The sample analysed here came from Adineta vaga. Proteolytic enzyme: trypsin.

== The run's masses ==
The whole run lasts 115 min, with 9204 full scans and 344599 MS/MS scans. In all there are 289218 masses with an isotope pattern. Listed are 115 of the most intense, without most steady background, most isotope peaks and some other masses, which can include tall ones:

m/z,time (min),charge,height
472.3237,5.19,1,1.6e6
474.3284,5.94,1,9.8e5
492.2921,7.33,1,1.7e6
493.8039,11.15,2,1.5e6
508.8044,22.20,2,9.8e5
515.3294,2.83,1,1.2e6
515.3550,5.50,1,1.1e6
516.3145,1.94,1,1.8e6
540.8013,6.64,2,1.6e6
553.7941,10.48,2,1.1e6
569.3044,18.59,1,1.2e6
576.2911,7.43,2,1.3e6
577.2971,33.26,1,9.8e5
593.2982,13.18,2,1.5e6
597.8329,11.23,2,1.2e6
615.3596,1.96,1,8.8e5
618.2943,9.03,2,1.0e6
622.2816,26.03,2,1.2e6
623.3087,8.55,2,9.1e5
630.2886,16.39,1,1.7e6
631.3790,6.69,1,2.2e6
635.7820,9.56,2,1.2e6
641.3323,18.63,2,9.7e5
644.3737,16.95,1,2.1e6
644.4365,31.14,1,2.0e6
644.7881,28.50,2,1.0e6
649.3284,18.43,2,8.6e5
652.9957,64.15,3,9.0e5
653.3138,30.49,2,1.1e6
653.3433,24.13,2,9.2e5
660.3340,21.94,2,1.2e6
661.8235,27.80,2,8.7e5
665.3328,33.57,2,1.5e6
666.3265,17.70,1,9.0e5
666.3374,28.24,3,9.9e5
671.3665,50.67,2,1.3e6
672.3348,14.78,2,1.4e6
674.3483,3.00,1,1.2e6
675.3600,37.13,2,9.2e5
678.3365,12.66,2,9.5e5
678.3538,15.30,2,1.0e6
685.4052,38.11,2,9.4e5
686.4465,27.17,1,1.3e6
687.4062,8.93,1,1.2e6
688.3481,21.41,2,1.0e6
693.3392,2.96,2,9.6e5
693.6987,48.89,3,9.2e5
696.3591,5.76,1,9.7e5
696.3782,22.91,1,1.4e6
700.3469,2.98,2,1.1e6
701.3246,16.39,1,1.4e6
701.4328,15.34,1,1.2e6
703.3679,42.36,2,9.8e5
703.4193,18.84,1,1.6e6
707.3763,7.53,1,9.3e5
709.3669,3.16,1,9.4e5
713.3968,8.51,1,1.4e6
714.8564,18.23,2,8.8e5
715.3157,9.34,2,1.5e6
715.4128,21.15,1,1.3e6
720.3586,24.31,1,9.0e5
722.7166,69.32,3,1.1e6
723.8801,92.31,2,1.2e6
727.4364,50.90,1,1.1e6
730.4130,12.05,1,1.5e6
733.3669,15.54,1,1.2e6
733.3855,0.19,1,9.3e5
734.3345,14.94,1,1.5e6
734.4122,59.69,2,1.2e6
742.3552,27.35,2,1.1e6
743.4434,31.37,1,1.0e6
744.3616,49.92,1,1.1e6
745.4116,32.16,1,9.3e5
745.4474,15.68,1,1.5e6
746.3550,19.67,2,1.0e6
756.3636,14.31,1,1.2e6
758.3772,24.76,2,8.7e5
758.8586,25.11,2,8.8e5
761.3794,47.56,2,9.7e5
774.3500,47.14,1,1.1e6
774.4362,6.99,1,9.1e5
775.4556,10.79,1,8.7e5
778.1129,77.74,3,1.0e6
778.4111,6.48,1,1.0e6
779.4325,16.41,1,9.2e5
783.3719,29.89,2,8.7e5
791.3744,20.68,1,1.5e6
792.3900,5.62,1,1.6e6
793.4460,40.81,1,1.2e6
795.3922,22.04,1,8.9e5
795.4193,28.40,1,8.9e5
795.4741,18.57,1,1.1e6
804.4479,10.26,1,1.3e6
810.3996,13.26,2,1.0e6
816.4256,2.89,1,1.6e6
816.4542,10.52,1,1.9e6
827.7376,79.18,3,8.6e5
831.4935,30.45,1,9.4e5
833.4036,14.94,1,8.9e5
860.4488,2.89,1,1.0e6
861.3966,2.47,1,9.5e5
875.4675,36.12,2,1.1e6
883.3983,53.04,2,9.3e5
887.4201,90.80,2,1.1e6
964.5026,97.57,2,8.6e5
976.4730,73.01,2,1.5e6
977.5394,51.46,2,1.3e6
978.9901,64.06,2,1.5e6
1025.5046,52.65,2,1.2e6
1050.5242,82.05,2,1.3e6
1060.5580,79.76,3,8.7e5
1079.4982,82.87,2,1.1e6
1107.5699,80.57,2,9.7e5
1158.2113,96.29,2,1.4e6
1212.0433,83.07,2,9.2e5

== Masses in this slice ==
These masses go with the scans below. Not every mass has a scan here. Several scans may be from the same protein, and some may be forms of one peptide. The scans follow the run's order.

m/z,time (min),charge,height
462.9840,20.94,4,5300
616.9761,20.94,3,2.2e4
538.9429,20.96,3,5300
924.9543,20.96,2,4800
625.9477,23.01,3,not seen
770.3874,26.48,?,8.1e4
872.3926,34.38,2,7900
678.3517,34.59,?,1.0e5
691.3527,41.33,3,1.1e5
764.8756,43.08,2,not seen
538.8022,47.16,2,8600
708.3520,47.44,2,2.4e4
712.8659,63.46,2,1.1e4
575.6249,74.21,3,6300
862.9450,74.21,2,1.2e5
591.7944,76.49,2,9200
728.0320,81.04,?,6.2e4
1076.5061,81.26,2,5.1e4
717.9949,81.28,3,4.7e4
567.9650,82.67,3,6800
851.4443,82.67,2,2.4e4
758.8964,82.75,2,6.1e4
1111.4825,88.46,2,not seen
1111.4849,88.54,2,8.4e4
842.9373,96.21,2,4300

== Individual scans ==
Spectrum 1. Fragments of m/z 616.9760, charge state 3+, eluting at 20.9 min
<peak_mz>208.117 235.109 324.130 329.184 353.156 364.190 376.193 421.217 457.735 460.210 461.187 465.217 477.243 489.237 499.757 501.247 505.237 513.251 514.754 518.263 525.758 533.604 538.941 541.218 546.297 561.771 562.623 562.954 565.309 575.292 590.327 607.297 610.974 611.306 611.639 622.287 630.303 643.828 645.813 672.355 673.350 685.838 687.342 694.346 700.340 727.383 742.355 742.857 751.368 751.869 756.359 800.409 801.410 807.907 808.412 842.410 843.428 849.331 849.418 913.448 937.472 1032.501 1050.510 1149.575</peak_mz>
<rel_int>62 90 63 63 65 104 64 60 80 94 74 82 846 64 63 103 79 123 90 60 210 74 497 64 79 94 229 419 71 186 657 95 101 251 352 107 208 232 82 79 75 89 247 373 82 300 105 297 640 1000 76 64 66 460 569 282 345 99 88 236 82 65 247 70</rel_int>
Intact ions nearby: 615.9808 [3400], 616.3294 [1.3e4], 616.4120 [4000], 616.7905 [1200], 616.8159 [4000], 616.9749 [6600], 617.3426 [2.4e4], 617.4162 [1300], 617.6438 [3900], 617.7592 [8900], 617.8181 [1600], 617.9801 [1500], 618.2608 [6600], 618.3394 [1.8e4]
Top candidate: YAINTHVHADHITGSGR (99%)
Source protein: Persulfide dioxygenase ETHE1, mitochondrial (QVE165_LOCUS32708, A0A815FJT3, Adineta steineri)
Peak identities: 376.19 = y4+; 477.24 = y5+; 590.33 = y6+; 727.38 = y7+; 364.19 = y7++; 842.41 = y8+; 913.45 = y9+; 1050.51 = y10+; 525.76 = y10++; 1149.58 = y11+; 575.29 = y11++; 643.83 = y12++; 694.35 = y13++; 751.37 = y14++; 501.25 = y14+++; 807.91 = y15++; 538.94 = y15+++; 843.43 = y16++; 562.62 = y16+++; 235.11 = b2+; 700.34 = b6+; 561.77 = b10++; 630.30 = b11++; 460.21 = y5-NH3+; 1032.50 = y10-H2O+; 685.84 = y13-NH3++; 742.36 = y14-H2O++; 742.86 = y14-NH3++; 610.97 = prec-H2O+++; 611.31 = prec-NH3+++; 324.13 = HAD internal; 329.18 = INT internal; 353.16 = NTH internal; 461.19 = HADH internal; 562.95 = y16+++ isotope; 611.64 = prec-NH3+++ isotope; 751.87 = y14++ isotope; 808.41 = y15++ isotope

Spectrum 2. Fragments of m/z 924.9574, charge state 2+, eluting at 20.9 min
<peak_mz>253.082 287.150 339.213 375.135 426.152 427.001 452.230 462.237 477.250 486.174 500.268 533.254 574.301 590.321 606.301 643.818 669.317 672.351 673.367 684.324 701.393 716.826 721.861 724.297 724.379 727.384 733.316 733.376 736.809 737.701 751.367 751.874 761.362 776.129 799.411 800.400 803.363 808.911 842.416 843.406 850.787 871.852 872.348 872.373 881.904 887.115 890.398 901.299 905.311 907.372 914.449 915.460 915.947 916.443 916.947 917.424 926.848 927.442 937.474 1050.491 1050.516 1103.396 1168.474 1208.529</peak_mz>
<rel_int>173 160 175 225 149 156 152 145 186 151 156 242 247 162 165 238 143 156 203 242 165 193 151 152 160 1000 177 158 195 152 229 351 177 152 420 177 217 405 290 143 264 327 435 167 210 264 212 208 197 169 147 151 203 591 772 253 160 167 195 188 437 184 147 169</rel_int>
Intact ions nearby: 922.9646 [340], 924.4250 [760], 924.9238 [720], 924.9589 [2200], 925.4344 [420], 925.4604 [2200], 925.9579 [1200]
Same neutral mass as scan 1, at another charge and at about the same time. Recurring here: scan 1's y5+, y6+, y7+, y8+, y10+, y12++ and y14++.
Top candidate: YAINTHVHADHITGSGR (99%)
Source protein: Persulfide dioxygenase ETHE1, mitochondrial (QVE165_LOCUS32708, A0A815FJT3, Adineta steineri)
Peak identities: 477.25 = y5+; 590.32 = y6+; 727.38 = y7+; 842.42 = y8+; 1050.52 = y10+; 643.82 = y12++; 751.37 = y14++; 462.24 = b4+; 799.41 = b7+; 800.40 = b15-H2O++; 915.95 = prec-H2O++; 916.44 = prec-NH3++; 751.87 = y14++ isotope; 916.95 = prec-NH3++ isotope

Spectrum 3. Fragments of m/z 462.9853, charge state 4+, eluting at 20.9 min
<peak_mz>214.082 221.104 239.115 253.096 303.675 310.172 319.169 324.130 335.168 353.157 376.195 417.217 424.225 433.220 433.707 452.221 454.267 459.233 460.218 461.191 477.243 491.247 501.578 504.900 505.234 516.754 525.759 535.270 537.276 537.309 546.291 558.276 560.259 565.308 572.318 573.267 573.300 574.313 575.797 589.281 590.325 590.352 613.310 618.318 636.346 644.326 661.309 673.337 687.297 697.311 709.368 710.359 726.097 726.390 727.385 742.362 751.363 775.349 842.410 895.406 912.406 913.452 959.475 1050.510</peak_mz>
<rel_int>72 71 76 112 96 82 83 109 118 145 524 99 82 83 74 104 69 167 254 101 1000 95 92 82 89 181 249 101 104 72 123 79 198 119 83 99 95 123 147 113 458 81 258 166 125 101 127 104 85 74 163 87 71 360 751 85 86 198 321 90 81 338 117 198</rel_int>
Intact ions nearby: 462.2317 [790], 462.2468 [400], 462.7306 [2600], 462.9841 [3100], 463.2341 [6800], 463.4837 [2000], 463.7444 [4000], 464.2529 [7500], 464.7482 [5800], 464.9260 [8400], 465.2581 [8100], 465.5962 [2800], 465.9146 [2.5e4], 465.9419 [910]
The same neutral mass as scan 1, in a different charge state and at about the same time. The peaks in common include that scan's y5+, y6+, y7+, y8+, y9+, y10+, y10++ and y14++.
Top candidate: YAINTHVHADHITGSGR (99%)
Source protein: Persulfide dioxygenase ETHE1, mitochondrial (QVE165_LOCUS32708, A0A815FJT3, Adineta steineri)
Peak identities: 319.17 = y3+; 376.20 = y4+; 477.24 = y5+; 590.33 = y6+; 727.39 = y7+; 842.41 = y8+; 913.45 = y9+; 1050.51 = y10+; 525.76 = y10++; 751.36 = y14++; 459.23 = y5-H2O+; 460.22 = y5-NH3+; 572.32 = y6-H2O+; 573.30 = y6-NH3+; 709.37 = y7-H2O+; 710.36 = y7-NH3+; 516.75 = y10-H2O++; 742.36 = y14-H2O++; 221.10 = TH-H2O internal; 239.12 = TH internal; 253.10 = DH internal; 324.13 = HAD internal; 353.16 = NTH internal; 461.19 = HADH internal

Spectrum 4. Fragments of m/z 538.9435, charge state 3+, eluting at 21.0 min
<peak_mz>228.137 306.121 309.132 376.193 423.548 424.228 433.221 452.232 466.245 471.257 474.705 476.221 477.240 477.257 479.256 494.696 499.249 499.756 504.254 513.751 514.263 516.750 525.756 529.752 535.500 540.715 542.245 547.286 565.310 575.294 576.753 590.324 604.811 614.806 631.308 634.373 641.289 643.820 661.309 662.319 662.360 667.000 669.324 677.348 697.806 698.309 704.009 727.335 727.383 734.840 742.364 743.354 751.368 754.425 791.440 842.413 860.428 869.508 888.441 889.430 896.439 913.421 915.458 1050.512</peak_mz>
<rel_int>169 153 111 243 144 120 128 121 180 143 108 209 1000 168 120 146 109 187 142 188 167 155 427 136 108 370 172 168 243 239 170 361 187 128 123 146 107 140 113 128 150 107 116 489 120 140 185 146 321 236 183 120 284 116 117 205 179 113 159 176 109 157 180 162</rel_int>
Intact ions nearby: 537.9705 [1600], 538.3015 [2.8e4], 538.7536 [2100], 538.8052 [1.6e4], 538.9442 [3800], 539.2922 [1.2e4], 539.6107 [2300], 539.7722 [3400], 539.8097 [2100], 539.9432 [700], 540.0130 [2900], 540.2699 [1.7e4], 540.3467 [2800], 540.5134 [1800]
Against scan 2, this peptide measures about 234.09 Da lighter. The two peak together, so the shorter may have broken off the longer in the ion source. Recurring here: that scan's y5+, y6+, y7+, y8+, y10+, y12++ and y14++. Shifted by that mass: that scan's b7+ to 565.31 (b5+ here).
Top candidate: INTHVHADHITGSGR (99%)
Source protein: Persulfide dioxygenase ETHE1, mitochondrial (QVE165_LOCUS32708, A0A815FJT3, Adineta steineri)
Peak identities: 376.19 = y4+; 477.24 = y5+; 590.32 = y6+; 727.38 = y7+; 842.41 = y8+; 1050.51 = y10+; 525.76 = y10++; 575.29 = y11++; 643.82 = y12++; 751.37 = y14++; 228.14 = b2+; 466.25 = b4+; 565.31 = b5+; 888.44 = b8+; 896.44 = y9-NH3+; 516.75 = y10-H2O++; 742.36 = y14-H2O++

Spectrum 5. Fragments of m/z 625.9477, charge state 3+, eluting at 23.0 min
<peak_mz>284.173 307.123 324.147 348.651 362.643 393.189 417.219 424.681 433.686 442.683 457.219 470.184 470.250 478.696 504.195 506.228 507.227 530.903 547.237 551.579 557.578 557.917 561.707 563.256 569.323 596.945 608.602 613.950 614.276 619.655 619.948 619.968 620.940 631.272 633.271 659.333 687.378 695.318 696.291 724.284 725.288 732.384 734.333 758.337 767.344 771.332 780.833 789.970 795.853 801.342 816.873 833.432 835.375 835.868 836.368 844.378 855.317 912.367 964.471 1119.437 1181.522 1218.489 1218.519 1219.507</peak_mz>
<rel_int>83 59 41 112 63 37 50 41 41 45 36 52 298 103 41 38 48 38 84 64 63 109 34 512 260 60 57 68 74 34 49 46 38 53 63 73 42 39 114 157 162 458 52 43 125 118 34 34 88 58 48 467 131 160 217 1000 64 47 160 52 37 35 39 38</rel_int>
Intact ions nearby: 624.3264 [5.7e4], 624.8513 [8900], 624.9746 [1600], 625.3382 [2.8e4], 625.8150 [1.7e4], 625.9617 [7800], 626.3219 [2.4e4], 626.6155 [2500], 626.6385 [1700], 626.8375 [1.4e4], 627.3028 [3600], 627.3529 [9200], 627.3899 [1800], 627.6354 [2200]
Top candidate: STPGHTNGC[Propionamide]M[Oxidation]SFVWHK (35%)
Source protein: Persulfide dioxygenase ETHE1, mitochondrial (QVE165_LOCUS32708, A0A815FJT3, Adineta steineri), if the peptide is right
Peak identities: 284.17 = y2+; 470.25 = y3+; 569.32 = y4+; 1181.52 = y9+; 767.34 = y12++; 795.85 = y13++; 530.90 = y13+++; 844.38 = y14++; 695.32 = b7+; 758.34 = y12-H2O++; 835.38 = y14-H2O++; 835.87 = y14-NH3++; 563.26 = b6-H2O+; 734.33 = b8-H2O+; 619.95 = prec-H2O+++; 324.15 = WH internal; 393.19 = TPGH internal; 836.37 = y14-NH3++ isotope

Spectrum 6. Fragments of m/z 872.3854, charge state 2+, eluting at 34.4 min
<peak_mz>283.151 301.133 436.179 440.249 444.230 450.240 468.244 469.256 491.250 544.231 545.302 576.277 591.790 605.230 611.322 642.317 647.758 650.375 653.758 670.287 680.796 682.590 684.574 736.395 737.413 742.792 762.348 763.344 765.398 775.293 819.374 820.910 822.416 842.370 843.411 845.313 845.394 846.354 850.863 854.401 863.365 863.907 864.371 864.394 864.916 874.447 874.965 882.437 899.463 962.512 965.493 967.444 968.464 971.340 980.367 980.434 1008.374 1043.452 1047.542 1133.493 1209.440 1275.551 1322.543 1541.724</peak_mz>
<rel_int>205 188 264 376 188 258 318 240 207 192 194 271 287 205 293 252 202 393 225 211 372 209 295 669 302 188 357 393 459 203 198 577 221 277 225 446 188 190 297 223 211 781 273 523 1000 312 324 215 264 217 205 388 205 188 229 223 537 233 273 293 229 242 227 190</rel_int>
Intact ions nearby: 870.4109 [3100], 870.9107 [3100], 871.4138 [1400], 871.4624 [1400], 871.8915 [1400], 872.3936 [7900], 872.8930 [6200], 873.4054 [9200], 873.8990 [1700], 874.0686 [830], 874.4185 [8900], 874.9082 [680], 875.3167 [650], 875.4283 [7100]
Top candidate: GYENEDHYSNIQFK (90%)
Source protein: phosphatidylinositol-3,5-bisphosphate 3-phosphatase (XAT740_LOCUS26566, A0A815AFW9, Adineta ricciae)
Peak identities: 736.40 = y6+; 899.46 = y7+; 450.24 = y7++; 576.28 = y9++; 762.35 = y12++; 845.31 = b7+; 1008.37 = b8+; 1209.44 = b10+; 605.23 = b10++; 1322.54 = b11+; 882.44 = y7-NH3+; 863.37 = prec-H2O++

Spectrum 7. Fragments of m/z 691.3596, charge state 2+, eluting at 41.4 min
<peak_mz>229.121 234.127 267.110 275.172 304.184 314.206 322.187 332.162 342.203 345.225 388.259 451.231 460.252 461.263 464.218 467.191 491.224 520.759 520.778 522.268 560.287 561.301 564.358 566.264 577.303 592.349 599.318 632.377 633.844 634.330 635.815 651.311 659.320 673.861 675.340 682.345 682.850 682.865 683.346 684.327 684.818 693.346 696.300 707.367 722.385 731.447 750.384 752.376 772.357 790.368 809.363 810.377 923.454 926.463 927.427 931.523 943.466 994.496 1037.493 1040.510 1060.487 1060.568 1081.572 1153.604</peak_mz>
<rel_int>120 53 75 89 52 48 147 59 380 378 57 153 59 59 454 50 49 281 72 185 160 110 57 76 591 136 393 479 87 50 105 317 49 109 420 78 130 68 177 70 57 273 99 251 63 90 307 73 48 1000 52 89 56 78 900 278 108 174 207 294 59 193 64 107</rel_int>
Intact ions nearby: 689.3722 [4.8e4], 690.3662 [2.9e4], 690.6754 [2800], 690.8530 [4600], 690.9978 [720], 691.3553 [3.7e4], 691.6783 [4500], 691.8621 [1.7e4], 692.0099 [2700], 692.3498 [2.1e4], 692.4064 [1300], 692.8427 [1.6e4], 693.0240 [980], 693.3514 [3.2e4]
Top candidate: none found

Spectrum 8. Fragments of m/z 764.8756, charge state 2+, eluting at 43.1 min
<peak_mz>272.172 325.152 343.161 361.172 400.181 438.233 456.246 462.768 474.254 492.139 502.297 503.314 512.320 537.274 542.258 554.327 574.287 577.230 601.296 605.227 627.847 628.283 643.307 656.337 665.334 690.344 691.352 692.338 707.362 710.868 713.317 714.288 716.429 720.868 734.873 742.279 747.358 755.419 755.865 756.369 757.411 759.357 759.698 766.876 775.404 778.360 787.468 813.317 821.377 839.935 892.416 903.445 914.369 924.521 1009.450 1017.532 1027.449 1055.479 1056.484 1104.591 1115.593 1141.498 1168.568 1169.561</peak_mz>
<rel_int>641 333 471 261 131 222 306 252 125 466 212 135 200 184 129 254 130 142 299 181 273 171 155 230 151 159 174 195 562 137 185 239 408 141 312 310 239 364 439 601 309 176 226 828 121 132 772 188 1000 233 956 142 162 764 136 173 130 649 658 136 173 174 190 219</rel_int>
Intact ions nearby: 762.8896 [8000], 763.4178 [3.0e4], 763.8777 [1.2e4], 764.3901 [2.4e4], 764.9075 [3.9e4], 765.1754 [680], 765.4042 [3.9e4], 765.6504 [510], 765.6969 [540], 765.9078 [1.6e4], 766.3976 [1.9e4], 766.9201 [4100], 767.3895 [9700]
Top candidate: DC[Carbamidomethyl]TDLHATLNQLK (99%)
Source protein: phosphatidylinositol-3,5-bisphosphate 3-phosphatase (XAT740_LOCUS26566, A0A815AFW9, Adineta ricciae)
Peak identities: 502.30 = y4+; 716.43 = y6+; 787.47 = y7+; 924.52 = y8+; 462.77 = y8++; 707.36 = y12++; 492.14 = b4+; 605.23 = b5+; 742.28 = b6+; 813.32 = b7+; 914.37 = b8+; 1027.45 = b9+; 1141.50 = b10+; 1009.45 = b9-H2O+; 577.23 = a5+; 714.29 = a6+; 755.87 = prec-H2O++; 756.37 = prec-NH3++

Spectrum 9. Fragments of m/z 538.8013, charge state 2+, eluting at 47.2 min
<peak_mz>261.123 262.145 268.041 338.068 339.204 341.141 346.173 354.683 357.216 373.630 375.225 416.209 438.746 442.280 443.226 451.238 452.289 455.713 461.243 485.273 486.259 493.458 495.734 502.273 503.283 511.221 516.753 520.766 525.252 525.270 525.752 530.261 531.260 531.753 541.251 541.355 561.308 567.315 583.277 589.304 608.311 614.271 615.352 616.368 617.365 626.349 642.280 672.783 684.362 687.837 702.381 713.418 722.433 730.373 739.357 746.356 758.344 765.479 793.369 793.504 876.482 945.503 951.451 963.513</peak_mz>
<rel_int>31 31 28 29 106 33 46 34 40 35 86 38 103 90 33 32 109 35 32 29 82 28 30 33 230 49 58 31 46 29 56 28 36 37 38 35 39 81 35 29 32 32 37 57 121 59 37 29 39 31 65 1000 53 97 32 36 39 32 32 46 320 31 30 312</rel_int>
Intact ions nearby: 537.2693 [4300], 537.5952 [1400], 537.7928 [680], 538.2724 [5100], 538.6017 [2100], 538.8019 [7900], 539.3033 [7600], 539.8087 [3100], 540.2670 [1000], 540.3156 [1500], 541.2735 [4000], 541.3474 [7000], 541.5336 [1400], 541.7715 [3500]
Top candidate: LSYPLQIDK (99%)
Source protein: Persulfide dioxygenase ETHE1, mitochondrial (QVE165_LOCUS32708, A0A815FJT3, Adineta steineri)
Peak identities: 262.15 = y2+; 375.23 = y3+; 503.28 = y4+; 616.37 = y5+; 713.42 = y6+; 357.22 = y6++; 876.48 = y7+; 438.75 = y7++; 963.51 = y8+; 461.24 = b4+; 702.38 = b6+; 485.27 = y4-H2O+; 486.26 = y4-NH3+; 945.50 = y8-H2O+; 346.17 = b3-H2O+; 443.23 = b4-H2O+; 684.36 = b6-H2O+; 261.12 = YP internal; 339.20 = PLQ internal; 452.29 = PLQI internal; 567.32 = PLQID internal

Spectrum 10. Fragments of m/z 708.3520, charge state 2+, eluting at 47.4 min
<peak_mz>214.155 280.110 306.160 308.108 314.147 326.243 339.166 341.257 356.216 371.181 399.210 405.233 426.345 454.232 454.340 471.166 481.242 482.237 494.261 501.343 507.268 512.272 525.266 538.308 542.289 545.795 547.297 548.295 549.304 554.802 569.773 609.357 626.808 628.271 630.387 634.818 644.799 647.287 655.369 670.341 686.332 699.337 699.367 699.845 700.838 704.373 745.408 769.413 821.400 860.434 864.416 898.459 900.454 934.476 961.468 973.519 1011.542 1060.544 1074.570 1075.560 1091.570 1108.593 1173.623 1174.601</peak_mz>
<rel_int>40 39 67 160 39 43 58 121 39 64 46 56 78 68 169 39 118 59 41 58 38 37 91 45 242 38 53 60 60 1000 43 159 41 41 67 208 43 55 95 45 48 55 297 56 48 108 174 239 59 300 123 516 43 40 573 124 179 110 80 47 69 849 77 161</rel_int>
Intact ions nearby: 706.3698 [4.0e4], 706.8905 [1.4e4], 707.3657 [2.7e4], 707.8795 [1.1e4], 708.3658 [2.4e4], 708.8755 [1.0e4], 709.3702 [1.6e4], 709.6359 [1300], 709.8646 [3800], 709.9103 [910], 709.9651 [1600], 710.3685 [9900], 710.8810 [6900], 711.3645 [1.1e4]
Top candidate: FC[Carbamidomethyl]PIENIHVMR (99%)
Source protein: phosphatidylinositol-3,5-bisphosphate 3-phosphatase (XAT740_LOCUS26566, A0A815AFW9, Adineta ricciae)
Peak identities: 306.16 = y2+; 405.23 = y3+; 542.29 = y4+; 655.37 = y5+; 769.41 = y6+; 898.46 = y7+; 1011.54 = y8+; 1108.59 = y9+; 554.80 = y9++; 634.82 = y10++; 308.11 = b2+; 647.29 = b5+; 525.27 = y4-NH3+; 1091.57 = y9-NH3+; 545.80 = y9-H2O++; 280.11 = a2+; 699.85 = prec-NH3++; 454.23 = PIEN internal; 704.37 = PIENIH internal

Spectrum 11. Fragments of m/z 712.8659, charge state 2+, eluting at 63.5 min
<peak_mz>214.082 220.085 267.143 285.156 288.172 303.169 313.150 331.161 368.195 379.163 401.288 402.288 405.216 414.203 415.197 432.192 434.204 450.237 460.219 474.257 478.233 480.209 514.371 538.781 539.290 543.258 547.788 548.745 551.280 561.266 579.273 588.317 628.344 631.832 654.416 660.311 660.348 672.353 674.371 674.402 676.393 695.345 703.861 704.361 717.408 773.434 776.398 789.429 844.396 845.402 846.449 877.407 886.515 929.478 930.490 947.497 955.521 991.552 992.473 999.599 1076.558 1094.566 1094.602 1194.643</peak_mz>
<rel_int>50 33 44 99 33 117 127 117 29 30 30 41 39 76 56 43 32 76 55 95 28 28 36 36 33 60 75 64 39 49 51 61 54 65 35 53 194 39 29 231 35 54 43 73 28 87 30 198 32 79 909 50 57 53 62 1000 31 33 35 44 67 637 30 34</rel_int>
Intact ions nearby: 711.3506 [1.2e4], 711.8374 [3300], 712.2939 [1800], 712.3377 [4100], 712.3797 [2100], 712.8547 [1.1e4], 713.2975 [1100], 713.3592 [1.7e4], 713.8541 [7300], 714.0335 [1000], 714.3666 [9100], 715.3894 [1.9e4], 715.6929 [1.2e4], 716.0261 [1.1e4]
Top candidate: GSSVFTGDC[Carbamidomethyl]LLIR (99%)
Source protein: Persulfide dioxygenase ETHE1, mitochondrial (QVE165_LOCUS32708, A0A815FJT3, Adineta steineri)
Peak identities: 401.29 = y3+; 514.37 = y4+; 674.40 = y5+; 789.43 = y6+; 846.45 = y7+; 947.50 = y8+; 474.26 = y8++; 1094.57 = y9+; 547.79 = y9++; 331.16 = b4+; 478.23 = b5+; 579.27 = b6+; 1076.56 = y9-H2O+; 538.78 = y9-H2O++; 588.32 = y10-H2O++; 631.83 = y11-H2O++; 214.08 = b3-H2O+; 313.15 = b4-H2O+; 460.22 = b5-H2O+; 561.27 = b6-H2O+; 303.17 = a4+; 450.24 = a5+; 551.28 = a6+; 703.86 = prec-H2O++; 405.22 = VFTG internal; 704.36 = prec-H2O++ isotope

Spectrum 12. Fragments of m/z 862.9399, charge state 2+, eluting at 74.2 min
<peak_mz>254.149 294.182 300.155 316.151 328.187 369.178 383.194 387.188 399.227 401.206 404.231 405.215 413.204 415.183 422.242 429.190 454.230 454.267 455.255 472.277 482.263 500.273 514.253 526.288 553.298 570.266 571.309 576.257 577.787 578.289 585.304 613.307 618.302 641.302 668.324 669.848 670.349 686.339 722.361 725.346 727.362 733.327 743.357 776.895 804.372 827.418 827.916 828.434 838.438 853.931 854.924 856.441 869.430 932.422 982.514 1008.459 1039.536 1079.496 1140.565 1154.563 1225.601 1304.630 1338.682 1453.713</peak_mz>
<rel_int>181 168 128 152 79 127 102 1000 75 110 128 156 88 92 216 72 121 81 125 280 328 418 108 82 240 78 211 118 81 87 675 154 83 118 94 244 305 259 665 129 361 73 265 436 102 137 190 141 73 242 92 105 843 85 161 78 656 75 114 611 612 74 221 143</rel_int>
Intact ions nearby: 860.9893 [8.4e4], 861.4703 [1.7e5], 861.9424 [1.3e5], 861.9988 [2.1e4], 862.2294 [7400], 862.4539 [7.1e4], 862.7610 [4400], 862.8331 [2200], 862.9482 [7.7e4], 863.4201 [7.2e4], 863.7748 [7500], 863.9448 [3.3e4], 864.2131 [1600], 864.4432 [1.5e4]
Top candidate: ATVDLADGIFHYQFK (99%)
Source protein: Glycosyl hydrolase family 13 catalytic domain-containing protein (EDS130_LOCUS1055, A0A813N6P2, Adineta ricciae)
Peak identities: 294.18 = y2+; 422.24 = y3+; 585.30 = y4+; 722.36 = y5+; 869.43 = y6+; 982.51 = y7+; 1039.54 = y8+; 1154.56 = y9+; 577.79 = y9++; 1225.60 = y10+; 613.31 = y10++; 1338.68 = y11+; 669.85 = y11++; 1453.71 = y12+; 727.36 = y12++; 776.90 = y13++; 827.42 = y14++; 387.19 = b4+; 500.27 = b5+; 571.31 = b6+; 686.34 = b7+; 743.36 = b8+; 856.44 = b9+; 1140.57 = b11+; 404.23 = y3-H2O+; 405.22 = y3-NH3+; 254.15 = b3-H2O+; 369.18 = b4-H2O+; 482.26 = b5-H2O+; 553.30 = b6-H2O+; 668.32 = b7-H2O+; 725.35 = b8-H2O+; 838.44 = b9-H2O+; 472.28 = a5+; 853.93 = prec-H2O++; 300.16 = DLA internal; 316.15 = TVD internal; 328.19 = VDL internal; 399.23 = VDLA internal; 415.18 = DLAD internal; 429.19 = HYQ internal; 576.26 = FHYQ internal; 578.29 = y9++ isotope; 670.35 = y11++ isotope; 827.92 = y14++ isotope

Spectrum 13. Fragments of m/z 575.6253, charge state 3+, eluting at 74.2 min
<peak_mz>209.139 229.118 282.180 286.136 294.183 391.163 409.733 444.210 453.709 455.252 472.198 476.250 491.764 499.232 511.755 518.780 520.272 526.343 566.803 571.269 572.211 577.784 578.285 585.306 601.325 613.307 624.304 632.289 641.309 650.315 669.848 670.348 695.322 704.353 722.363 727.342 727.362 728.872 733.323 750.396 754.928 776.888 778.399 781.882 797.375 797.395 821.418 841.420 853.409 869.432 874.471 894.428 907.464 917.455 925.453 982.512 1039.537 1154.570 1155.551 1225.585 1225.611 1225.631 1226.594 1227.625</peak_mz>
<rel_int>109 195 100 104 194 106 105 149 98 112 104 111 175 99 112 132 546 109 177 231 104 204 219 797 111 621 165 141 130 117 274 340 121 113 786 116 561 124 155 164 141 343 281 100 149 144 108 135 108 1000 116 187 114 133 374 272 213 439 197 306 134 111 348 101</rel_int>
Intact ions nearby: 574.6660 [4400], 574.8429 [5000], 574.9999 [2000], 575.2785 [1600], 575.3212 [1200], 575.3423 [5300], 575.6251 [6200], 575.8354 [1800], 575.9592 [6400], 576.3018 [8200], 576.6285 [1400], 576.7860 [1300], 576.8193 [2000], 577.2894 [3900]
Same neutral mass as scan 12, at another charge and at about the same time. The peaks in common include scan 12's y8+, y9+, y9++, y10+, y10++, y11++, y12++ and y13++.
Top candidate: ATVDLADGIFHYQFK (99%)
Source protein: Glycosyl hydrolase family 13 catalytic domain-containing protein (EDS130_LOCUS1055, A0A813N6P2, Adineta ricciae)
Peak identities: 294.18 = y2+; 585.31 = y4+; 722.36 = y5+; 869.43 = y6+; 982.51 = y7+; 491.76 = y7++; 1039.54 = y8+; 520.27 = y8++; 1154.57 = y9+; 577.78 = y9++; 1225.61 = y10+; 613.31 = y10++; 669.85 = y11++; 727.36 = y12++; 776.89 = y13++; 511.76 = y8-NH3++; 229.12 = DL internal; 578.29 = y9++ isotope; 670.35 = y11++ isotope

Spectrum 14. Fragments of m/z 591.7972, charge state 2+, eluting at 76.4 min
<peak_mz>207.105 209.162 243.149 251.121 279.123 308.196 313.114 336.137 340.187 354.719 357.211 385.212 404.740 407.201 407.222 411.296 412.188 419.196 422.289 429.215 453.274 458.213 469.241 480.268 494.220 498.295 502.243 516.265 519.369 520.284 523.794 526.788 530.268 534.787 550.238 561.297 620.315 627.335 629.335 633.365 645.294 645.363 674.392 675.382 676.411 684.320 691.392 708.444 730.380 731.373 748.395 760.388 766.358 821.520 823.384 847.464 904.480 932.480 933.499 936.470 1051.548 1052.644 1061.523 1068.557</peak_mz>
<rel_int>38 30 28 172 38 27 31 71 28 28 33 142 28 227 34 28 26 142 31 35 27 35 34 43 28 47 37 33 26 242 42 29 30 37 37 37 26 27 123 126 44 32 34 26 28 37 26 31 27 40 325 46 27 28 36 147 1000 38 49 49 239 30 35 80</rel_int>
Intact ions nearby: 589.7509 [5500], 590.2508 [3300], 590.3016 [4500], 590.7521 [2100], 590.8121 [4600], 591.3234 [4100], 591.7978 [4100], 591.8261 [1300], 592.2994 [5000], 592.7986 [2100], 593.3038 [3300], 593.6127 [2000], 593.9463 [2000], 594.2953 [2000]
Top candidate: MFGVDILMEK (50%) / MFGVDIIMEK (50%)
Source protein: Glycosyl hydrolase family 13 catalytic domain-containing protein (EDS130_LOCUS1055, A0A813N6P2, Adineta ricciae)
Peak identities, assuming the first: 407.20 = y3+; 520.28 = y4+; 633.37 = y5+; 748.40 = y6+; 847.46 = y7+; 904.48 = y8+; 1051.55 = y9+; 279.12 = b2+; 336.14 = b3+; 550.24 = b5+; 730.38 = y6-H2O+; 731.37 = y6-NH3+; 251.12 = a2+; 385.21 = GVDI internal; 419.20 = FGVD internal

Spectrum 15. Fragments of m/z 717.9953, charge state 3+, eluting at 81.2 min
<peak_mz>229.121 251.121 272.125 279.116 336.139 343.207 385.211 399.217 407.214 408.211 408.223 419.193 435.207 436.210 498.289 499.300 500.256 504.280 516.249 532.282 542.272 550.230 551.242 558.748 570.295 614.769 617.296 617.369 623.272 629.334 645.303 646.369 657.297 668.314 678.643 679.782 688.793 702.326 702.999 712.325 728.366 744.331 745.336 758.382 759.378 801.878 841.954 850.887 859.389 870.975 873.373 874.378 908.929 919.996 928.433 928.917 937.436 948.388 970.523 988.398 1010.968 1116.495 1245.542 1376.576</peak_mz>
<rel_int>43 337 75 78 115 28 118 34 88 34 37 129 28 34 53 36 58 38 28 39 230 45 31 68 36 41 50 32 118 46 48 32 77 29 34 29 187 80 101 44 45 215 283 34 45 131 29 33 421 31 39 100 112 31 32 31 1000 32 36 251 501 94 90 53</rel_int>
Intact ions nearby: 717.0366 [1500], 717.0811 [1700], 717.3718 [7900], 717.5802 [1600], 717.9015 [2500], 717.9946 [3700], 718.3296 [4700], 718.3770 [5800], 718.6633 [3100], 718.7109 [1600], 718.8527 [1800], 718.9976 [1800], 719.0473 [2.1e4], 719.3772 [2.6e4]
Top candidate: MFGVDILMEKDESDGYFR (50%) / MFGVDIIMEKDESDGYFR (50%)
Source protein: Glycosyl hydrolase family 13 catalytic domain-containing protein (EDS130_LOCUS1055, A0A813N6P2, Adineta ricciae)
Peak identities, assuming the first: 542.27 = y4+; 657.30 = y5+; 744.33 = y6+; 873.37 = y7+; 988.40 = y8+; 1116.50 = y9+; 558.75 = y9++; 1245.54 = y10+; 623.27 = y10++; 1376.58 = y11+; 688.79 = y11++; 745.34 = y12++; 801.88 = y13++; 859.39 = y14++; 908.93 = y15++; 937.44 = y16++; 1010.97 = y17++; 279.12 = b2+; 336.14 = b3+; 435.21 = b4+; 550.23 = b5+; 679.78 = y11-H2O++; 928.43 = y16-H2O++; 928.92 = y16-NH3++; 645.30 = b6-H2O+; 251.12 = a2+; 712.33 = prec-NH3+++; 272.13 = GVD internal; 385.21 = GVDI internal; 419.19 = FGVD internal

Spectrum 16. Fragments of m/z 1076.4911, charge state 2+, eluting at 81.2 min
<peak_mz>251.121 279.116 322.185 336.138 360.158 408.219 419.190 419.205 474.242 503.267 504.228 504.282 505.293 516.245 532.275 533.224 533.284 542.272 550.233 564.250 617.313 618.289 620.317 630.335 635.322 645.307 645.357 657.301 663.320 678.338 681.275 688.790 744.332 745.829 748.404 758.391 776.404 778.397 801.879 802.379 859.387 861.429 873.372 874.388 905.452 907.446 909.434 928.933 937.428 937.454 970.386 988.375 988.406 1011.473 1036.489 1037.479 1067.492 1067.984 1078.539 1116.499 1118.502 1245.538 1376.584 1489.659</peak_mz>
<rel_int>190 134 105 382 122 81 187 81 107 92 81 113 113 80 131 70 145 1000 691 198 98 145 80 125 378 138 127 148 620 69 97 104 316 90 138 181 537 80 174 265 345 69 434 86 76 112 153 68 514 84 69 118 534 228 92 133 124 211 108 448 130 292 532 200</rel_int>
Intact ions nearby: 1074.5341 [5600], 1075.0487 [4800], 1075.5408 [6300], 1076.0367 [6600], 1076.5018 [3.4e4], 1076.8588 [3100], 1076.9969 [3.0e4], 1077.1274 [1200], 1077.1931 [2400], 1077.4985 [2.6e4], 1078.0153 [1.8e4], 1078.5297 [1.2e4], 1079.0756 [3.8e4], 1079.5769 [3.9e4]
Top candidate: MFGVDILMEKDESDGYFR (50%) / MFGVDIIMEKDESDGYFR (50%)
Source protein: Glycosyl hydrolase family 13 catalytic domain-containing protein (EDS130_LOCUS1055, A0A813N6P2, Adineta ricciae)
Peak identities, assuming the first: 322.19 = y2+; 542.27 = y4+; 657.30 = y5+; 744.33 = y6+; 873.37 = y7+; 988.41 = y8+; 1116.50 = y9+; 1245.54 = y10+; 1376.58 = y11+; 688.79 = y11++; 1489.66 = y12+; 801.88 = y13++; 859.39 = y14++; 937.43 = y16++; 279.12 = b2+; 336.14 = b3+; 550.23 = b5+; 663.32 = b6+; 776.40 = b7+; 907.45 = b8+; 1036.49 = b9+; 970.39 = y8-H2O+; 928.93 = y16-NH3++; 645.31 = b6-H2O+; 758.39 = b7-H2O+; 251.12 = a2+; 635.32 = a6+; 748.40 = a7+; 1067.49 = prec-H2O++; 1067.98 = prec-NH3++; 419.19 = FGVD internal; 802.38 = y13++ isotope

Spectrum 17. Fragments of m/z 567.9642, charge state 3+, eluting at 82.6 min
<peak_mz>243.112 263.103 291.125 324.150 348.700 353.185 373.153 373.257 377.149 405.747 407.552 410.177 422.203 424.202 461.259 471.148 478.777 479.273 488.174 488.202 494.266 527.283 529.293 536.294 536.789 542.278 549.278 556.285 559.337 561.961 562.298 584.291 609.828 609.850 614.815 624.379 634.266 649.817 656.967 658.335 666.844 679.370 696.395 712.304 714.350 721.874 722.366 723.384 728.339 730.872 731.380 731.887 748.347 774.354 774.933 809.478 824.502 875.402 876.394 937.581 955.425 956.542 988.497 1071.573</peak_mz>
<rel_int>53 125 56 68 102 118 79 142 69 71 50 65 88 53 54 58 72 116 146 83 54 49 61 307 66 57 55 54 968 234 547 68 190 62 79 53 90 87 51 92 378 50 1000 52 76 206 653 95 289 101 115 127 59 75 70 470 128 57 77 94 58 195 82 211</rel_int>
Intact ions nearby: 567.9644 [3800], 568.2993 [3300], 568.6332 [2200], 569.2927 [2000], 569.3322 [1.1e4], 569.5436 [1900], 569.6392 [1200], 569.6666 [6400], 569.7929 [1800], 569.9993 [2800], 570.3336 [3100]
Top candidate: QIQNFDFLHWVVR (99%)
Source protein: a variant or close relative of Glycosyl hydrolase family 13 catalytic domain-containing protein (EDS130_LOCUS1055, A0A813N6P2, Adineta ricciae)
Peak identities: 373.26 = y3+; 559.34 = y4+; 696.40 = y5+; 348.70 = y5++; 809.48 = y6+; 956.54 = y7+; 478.78 = y7++; 1071.57 = y8+; 536.29 = y8++; 609.83 = y9++; 666.84 = y10++; 730.87 = y11++; 679.37 = y5-NH3+; 527.28 = y8-H2O++; 658.34 = y10-NH3++; 721.87 = y11-H2O++; 722.37 = y11-NH3++; 353.19 = b3-NH3+; 728.34 = b6-H2O+; 875.40 = b7-H2O+; 876.39 = b7-NH3+; 988.50 = b8-H2O+; 561.96 = prec-H2O+++; 562.30 = prec-NH3+++; 263.10 = FD internal; 731.38 = y11++ isotope; 731.89 = y11++ 2nd isotope

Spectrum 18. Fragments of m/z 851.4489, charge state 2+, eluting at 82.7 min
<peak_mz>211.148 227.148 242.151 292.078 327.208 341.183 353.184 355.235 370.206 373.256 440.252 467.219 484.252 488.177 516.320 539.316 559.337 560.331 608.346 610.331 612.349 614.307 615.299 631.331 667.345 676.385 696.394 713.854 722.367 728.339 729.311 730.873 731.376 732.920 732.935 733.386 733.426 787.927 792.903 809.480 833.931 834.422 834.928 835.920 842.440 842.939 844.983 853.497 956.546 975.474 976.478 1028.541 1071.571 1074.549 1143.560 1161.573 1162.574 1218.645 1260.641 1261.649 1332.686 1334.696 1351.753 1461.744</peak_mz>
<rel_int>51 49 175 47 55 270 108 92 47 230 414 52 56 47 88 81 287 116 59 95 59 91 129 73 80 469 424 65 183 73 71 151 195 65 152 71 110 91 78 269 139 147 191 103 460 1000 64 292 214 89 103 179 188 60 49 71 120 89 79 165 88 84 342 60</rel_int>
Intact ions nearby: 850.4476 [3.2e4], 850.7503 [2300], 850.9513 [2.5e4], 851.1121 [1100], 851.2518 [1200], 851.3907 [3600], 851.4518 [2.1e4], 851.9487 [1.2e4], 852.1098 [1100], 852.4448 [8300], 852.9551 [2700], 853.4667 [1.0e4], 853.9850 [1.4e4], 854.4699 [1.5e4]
The same neutral mass as scan 17, in a different charge state and at about the same time. Shared peaks include scan 17's y3+, y4+, y5+, y6+, y7+, y8+ and y11++.
Top candidate: QIQNFDFLHWVVR (99%)
Source protein: a variant or close relative of Glycosyl hydrolase family 13 catalytic domain-containing protein (EDS130_LOCUS1055, A0A813N6P2, Adineta ricciae)
Peak identities: 373.26 = y3+; 559.34 = y4+; 696.39 = y5+; 809.48 = y6+; 956.55 = y7+; 1071.57 = y8+; 1218.65 = y9+; 1332.69 = y10+; 730.87 = y11++; 242.15 = b2+; 370.21 = b3+; 484.25 = b4+; 1143.56 = b9+; 722.37 = y11-NH3++; 353.18 = b3-NH3+; 467.22 = b4-NH3+; 728.34 = b6-H2O+; 842.44 = prec-H2O++; 842.94 = prec-NH3++; 731.38 = y11++ isotope

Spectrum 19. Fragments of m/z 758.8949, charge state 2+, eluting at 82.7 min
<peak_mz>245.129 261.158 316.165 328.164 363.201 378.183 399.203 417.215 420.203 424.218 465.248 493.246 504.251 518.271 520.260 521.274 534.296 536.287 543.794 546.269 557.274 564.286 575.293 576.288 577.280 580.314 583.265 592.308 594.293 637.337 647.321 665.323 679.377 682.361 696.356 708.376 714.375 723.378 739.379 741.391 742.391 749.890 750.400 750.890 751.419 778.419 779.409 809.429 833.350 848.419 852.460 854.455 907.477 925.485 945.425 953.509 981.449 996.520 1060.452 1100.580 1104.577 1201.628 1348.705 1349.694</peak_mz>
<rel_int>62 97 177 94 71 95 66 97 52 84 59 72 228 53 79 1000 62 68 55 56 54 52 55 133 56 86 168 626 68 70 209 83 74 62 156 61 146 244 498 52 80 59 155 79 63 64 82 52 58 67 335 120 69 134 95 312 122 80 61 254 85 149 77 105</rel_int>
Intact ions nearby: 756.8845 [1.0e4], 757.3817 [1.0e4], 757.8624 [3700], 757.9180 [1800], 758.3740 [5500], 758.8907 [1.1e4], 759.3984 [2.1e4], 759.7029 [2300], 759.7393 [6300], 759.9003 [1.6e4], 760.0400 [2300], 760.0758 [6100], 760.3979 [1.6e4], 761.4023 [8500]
Top candidate: APFTFTLFAPYNK (99%)
Source protein: Glycosyl hydrolase family 13 catalytic domain-containing protein (EDS130_LOCUS1055, A0A813N6P2, Adineta ricciae)
Peak identities: 261.16 = y2+; 424.22 = y3+; 521.27 = y4+; 592.31 = y5+; 739.38 = y6+; 852.46 = y7+; 953.51 = y8+; 1100.58 = y9+; 1201.63 = y10+; 1348.71 = y11+; 723.38 = y12++; 316.17 = b3+; 417.22 = b4+; 564.29 = b5+; 665.32 = b6+; 778.42 = b7+; 925.49 = b8+; 996.52 = b9+; 504.25 = y4-NH3+; 575.29 = y5-NH3+; 714.38 = y12-H2O++; 399.20 = b4-H2O+; 546.27 = b5-H2O+; 647.32 = b6-H2O+; 907.48 = b8-H2O+; 536.29 = a5+; 637.34 = a6+; 749.89 = prec-H2O++; 245.13 = PF internal; 493.25 = PFTF internal; 594.29 = PFTFT internal
Looks chimeric with: YGYVHVFDIESGTLIYMNR, charge 3, m/z 759.70; its peaks: 420.20 = y3+; 583.27 = y4+; 696.36 = y5+; 981.45 = b8+

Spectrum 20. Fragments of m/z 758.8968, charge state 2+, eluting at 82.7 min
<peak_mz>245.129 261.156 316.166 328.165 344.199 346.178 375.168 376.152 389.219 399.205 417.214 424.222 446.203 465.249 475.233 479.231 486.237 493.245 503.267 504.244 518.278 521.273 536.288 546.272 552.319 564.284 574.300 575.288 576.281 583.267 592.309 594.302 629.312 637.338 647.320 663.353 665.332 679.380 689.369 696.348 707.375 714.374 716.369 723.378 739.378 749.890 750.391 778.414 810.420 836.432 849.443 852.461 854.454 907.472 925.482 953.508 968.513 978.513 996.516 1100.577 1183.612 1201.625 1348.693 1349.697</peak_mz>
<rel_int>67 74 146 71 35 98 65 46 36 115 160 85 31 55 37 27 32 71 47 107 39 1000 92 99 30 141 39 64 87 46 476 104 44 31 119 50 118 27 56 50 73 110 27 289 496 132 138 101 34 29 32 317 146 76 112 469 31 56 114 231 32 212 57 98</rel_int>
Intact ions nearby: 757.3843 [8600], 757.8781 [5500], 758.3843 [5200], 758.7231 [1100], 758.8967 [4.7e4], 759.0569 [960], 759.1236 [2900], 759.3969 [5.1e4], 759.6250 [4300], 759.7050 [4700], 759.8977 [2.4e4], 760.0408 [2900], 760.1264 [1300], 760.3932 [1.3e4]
The same precursor as scan 19 and at about the same time. Shared peaks include that scan's y5+, y6+, y7+, y8+, y9+, y10+, y11+ and y12++.
Top candidate: APFTFTLFAPYNK (99%)
Source protein: Glycosyl hydrolase family 13 catalytic domain-containing protein (EDS130_LOCUS1055, A0A813N6P2, Adineta ricciae)
Peak identities: 261.16 = y2+; 424.22 = y3+; 521.27 = y4+; 592.31 = y5+; 739.38 = y6+; 852.46 = y7+; 953.51 = y8+; 1100.58 = y9+; 1201.63 = y10+; 1348.69 = y11+; 723.38 = y12++; 316.17 = b3+; 417.21 = b4+; 564.28 = b5+; 665.33 = b6+; 778.41 = b7+; 925.48 = b8+; 996.52 = b9+; 504.24 = y4-NH3+; 575.29 = y5-NH3+; 1183.61 = y10-H2O+; 714.37 = y12-H2O++; 399.21 = b4-H2O+; 546.27 = b5-H2O+; 647.32 = b6-H2O+; 907.47 = b8-H2O+; 978.51 = b9-H2O+; 389.22 = a4+; 536.29 = a5+; 637.34 = a6+; 749.89 = prec-H2O++; 245.13 = PF internal; 328.17 = PFT-H2O internal; 346.18 = PFT internal; 375.17 = PYN internal; 446.20 = APYN internal; 479.23 = FAPY internal; 493.25 = PFTF internal; 707.38 = PFTFTL internal; 750.39 = prec-H2O++ isotope

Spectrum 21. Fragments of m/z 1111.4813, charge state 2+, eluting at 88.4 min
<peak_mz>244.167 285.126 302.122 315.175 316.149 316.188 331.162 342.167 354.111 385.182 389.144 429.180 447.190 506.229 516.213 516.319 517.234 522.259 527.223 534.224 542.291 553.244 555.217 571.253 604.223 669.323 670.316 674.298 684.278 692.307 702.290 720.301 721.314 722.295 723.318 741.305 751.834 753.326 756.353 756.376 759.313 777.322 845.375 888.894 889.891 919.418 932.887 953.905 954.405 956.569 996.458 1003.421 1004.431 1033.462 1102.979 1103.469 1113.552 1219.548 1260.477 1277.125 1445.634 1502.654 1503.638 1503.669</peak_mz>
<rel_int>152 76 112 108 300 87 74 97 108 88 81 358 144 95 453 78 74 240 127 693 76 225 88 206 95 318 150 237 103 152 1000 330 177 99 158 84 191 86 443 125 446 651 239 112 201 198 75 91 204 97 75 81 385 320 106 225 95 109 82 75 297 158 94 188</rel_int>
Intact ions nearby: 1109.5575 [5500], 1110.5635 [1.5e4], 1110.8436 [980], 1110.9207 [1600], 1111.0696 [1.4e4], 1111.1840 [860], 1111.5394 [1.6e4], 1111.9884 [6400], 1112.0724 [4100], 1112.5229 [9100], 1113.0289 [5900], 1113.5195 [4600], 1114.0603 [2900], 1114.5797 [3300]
Top candidate: DVTMSWGPEWNYSFYDPK (99%)
Source protein: a variant or close relative of Glycosyl hydrolase family 13 catalytic domain-containing protein (EDS130_LOCUS1055, A0A813N6P2, Adineta ricciae)
Peak identities: 244.17 = y2+; 522.26 = y4+; 669.32 = y5+; 756.35 = y6+; 919.42 = y7+; 1033.46 = y8+; 1219.55 = y9+; 1445.63 = y11+; 723.32 = y11++; 1502.65 = y12+; 751.83 = y12++; 953.91 = y15++; 1004.43 = y16++; 316.15 = b3+; 447.19 = b4+; 534.22 = b5+; 720.30 = b6+; 777.32 = b7+; 1003.42 = b9+; 342.17 = y3-NH3+; 429.18 = b4-H2O+; 516.21 = b5-H2O+; 702.29 = b6-H2O+; 759.31 = b7-H2O+; 506.23 = a5+; 692.31 = a6+; 1102.98 = prec-NH3++; 527.22 = PEWN internal; 954.41 = y15++ isotope; 1503.67 = y12+ isotope

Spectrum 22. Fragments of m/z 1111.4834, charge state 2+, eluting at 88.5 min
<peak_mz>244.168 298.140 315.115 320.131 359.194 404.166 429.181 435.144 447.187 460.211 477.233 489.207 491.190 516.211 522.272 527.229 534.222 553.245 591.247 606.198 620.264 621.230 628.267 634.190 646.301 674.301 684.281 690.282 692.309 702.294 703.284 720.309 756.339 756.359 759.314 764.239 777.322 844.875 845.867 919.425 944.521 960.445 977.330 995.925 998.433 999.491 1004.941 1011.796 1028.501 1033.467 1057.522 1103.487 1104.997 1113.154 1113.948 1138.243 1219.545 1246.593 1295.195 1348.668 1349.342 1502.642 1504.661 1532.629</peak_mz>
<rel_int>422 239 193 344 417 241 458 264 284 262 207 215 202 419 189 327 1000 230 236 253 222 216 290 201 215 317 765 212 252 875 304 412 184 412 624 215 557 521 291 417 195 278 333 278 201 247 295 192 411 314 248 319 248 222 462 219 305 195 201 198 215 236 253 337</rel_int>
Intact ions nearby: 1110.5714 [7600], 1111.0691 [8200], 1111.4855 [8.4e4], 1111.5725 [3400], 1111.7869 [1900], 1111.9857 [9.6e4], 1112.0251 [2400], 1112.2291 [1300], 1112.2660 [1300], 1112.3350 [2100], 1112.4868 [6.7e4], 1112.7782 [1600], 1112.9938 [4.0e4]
The same precursor as scan 21 and at about the same time. Recurring here: that scan's b6+, b7+, y2+, y6+, y7+, y8+, y9+ and y12+.
Top candidate: DVTMSWGPEWNYSFYDPK (99%)
Source protein: a variant or close relative of Glycosyl hydrolase family 13 catalytic domain-containing protein (EDS130_LOCUS1055, A0A813N6P2, Adineta ricciae)
Peak identities: 244.17 = y2+; 359.19 = y3+; 756.36 = y6+; 919.43 = y7+; 1033.47 = y8+; 1219.55 = y9+; 1502.64 = y12+; 844.88 = y13++; 447.19 = b4+; 534.22 = b5+; 720.31 = b6+; 777.32 = b7+; 995.93 = y16-NH3++; 298.14 = b3-H2O+; 429.18 = b4-H2O+; 516.21 = b5-H2O+; 702.29 = b6-H2O+; 759.31 = b7-H2O+; 692.31 = a6+; 320.13 = TMS internal; 527.23 = PEWN internal

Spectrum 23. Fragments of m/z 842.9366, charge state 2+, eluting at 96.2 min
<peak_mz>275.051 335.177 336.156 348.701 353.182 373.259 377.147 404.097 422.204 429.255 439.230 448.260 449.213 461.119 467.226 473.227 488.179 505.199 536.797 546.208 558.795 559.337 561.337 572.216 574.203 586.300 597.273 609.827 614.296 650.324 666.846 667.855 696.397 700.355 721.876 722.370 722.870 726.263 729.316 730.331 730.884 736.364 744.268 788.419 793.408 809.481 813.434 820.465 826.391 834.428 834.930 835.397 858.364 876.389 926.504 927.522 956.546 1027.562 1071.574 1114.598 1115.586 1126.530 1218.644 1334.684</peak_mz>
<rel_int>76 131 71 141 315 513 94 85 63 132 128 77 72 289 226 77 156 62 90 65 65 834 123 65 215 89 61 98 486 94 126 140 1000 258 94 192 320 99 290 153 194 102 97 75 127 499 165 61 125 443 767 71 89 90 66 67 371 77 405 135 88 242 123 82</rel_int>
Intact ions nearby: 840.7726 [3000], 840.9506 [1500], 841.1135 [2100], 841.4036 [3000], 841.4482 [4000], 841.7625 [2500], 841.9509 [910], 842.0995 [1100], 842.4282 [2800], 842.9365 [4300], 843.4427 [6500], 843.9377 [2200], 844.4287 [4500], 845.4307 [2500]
Relative to scan 17, this peptide measures about 17.01 Da lighter. Shared peaks include that scan's y4+, y5+, y6+, y7+, y8+, y9++, y10++ and y11++.
Top candidate: [Gln->pyro-Glu]-QIQNFDFLHWVVR (99%)
Source protein: a variant or close relative of Glycosyl hydrolase family 13 catalytic domain-containing protein (EDS130_LOCUS1055, A0A813N6P2, Adineta ricciae)
Peak identities: 373.26 = y3+; 559.34 = y4+; 696.40 = y5+; 809.48 = y6+; 956.55 = y7+; 1071.57 = y8+; 1218.64 = y9+; 609.83 = y9++; 666.85 = y10++; 730.88 = y11++; 353.18 = b3+; 467.23 = b4+; 614.30 = b5+; 729.32 = b6+; 876.39 = b7+; 1126.53 = b9+; 721.88 = y11-H2O++; 722.37 = y11-NH3++; 335.18 = b3-H2O+; 336.16 = b3-NH3+; 449.21 = b4-H2O+; 597.27 = b5-NH3+; 439.23 = a4+; 586.30 = a5+; 834.43 = prec-NH3++; 377.15 = NFD internal; 722.87 = y11-NH3++ isotope; 834.93 = prec-NH3++ isotope

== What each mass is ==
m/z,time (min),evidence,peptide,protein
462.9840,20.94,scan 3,YAINTHVHADHITGSGR,"Persulfide dioxygenase ETHE1, mitochondrial (A0A815FJT3)"
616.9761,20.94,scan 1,YAINTHVHADHITGSGR,"Persulfide dioxygenase ETHE1, mitochondrial (A0A815FJT3)"
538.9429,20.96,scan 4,INTHVHADHITGSGR,"Persulfide dioxygenase ETHE1, mitochondrial (A0A815FJT3)"
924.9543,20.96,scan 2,YAINTHVHADHITGSGR,"Persulfide dioxygenase ETHE1, mitochondrial (A0A815FJT3)"
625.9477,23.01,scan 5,STPGHTNGC[Propionamide]M[Oxidation]SFVWHK (only a guess),"Persulfide dioxygenase ETHE1, mitochondrial (A0A815FJT3), if the peptide is right"
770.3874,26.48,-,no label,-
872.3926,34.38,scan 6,GYENEDHYSNIQFK,"phosphatidylinositol-3,5-bisphosphate 3-phosphatase (A0A815AFW9)"
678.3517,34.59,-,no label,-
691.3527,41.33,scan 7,no label,-
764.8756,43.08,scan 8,DC[Carbamidomethyl]TDLHATLNQLK,"phosphatidylinositol-3,5-bisphosphate 3-phosphatase (A0A815AFW9)"
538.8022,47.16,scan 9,LSYPLQIDK,"Persulfide dioxygenase ETHE1, mitochondrial (A0A815FJT3)"
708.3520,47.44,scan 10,FC[Carbamidomethyl]PIENIHVMR,"phosphatidylinositol-3,5-bisphosphate 3-phosphatase (A0A815AFW9)"
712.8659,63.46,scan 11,GSSVFTGDC[Carbamidomethyl]LLIR,"Persulfide dioxygenase ETHE1, mitochondrial (A0A815FJT3)"
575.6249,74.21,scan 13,ATVDLADGIFHYQFK,Glycosyl hydrolase family 13 catalytic domain-containing protein (A0A813N6P2)
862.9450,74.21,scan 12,ATVDLADGIFHYQFK,Glycosyl hydrolase family 13 catalytic domain-containing protein (A0A813N6P2)
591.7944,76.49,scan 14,MFGVDILMEK (I or L uncertain),Glycosyl hydrolase family 13 catalytic domain-containing protein (A0A813N6P2)
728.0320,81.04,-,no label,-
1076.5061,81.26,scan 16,MFGVDILMEKDESDGYFR (I or L uncertain),Glycosyl hydrolase family 13 catalytic domain-containing protein (A0A813N6P2)
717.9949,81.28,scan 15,MFGVDILMEKDESDGYFR (I or L uncertain),Glycosyl hydrolase family 13 catalytic domain-containing protein (A0A813N6P2)
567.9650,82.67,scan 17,QIQNFDFLHWVVR,a variant or close relative of Glycosyl hydrolase family 13 catalytic domain-containing protein (A0A813N6P2)
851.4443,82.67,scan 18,QIQNFDFLHWVVR,a variant or close relative of Glycosyl hydrolase family 13 catalytic domain-containing protein (A0A813N6P2)
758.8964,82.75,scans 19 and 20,APFTFTLFAPYNK,Glycosyl hydrolase family 13 catalytic domain-containing protein (A0A813N6P2)
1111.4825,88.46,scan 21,DVTMSWGPEWNYSFYDPK,a variant or close relative of Glycosyl hydrolase family 13 catalytic domain-containing protein (A0A813N6P2)
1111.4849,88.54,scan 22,DVTMSWGPEWNYSFYDPK,a variant or close relative of Glycosyl hydrolase family 13 catalytic domain-containing protein (A0A813N6P2)
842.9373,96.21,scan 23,[Gln->pyro-Glu]-QIQNFDFLHWVVR,a variant or close relative of Glycosyl hydrolase family 13 catalytic domain-containing protein (A0A813N6P2)

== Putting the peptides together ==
- Scans 1, 2, 3, 4, 9 and 11: 4 peptides of Persulfide dioxygenase ETHE1, mitochondrial (QVE165_LOCUS32708, A0A815FJT3, Adineta steineri). These scans cover residues 81-97, 158-170 and 242-250 of its 264 residues. Scan 5 may belong here too.
- Scans 6, 8 and 10: 3 peptides of phosphatidylinositol-3,5-bisphosphate 3-phosphatase (XAT740_LOCUS26566, A0A815AFW9, Adineta ricciae). These scans cover residues 110-122 and 272-296 of its 756 residues.
- Scans 12, 13, 14, 15, 16, 17, 18, 19, 20, 21, 22 and 23: 6 peptides of Glycosyl hydrolase family 13 catalytic domain-containing protein (EDS130_LOCUS1055, A0A813N6P2, Adineta ricciae) or of its close relatives.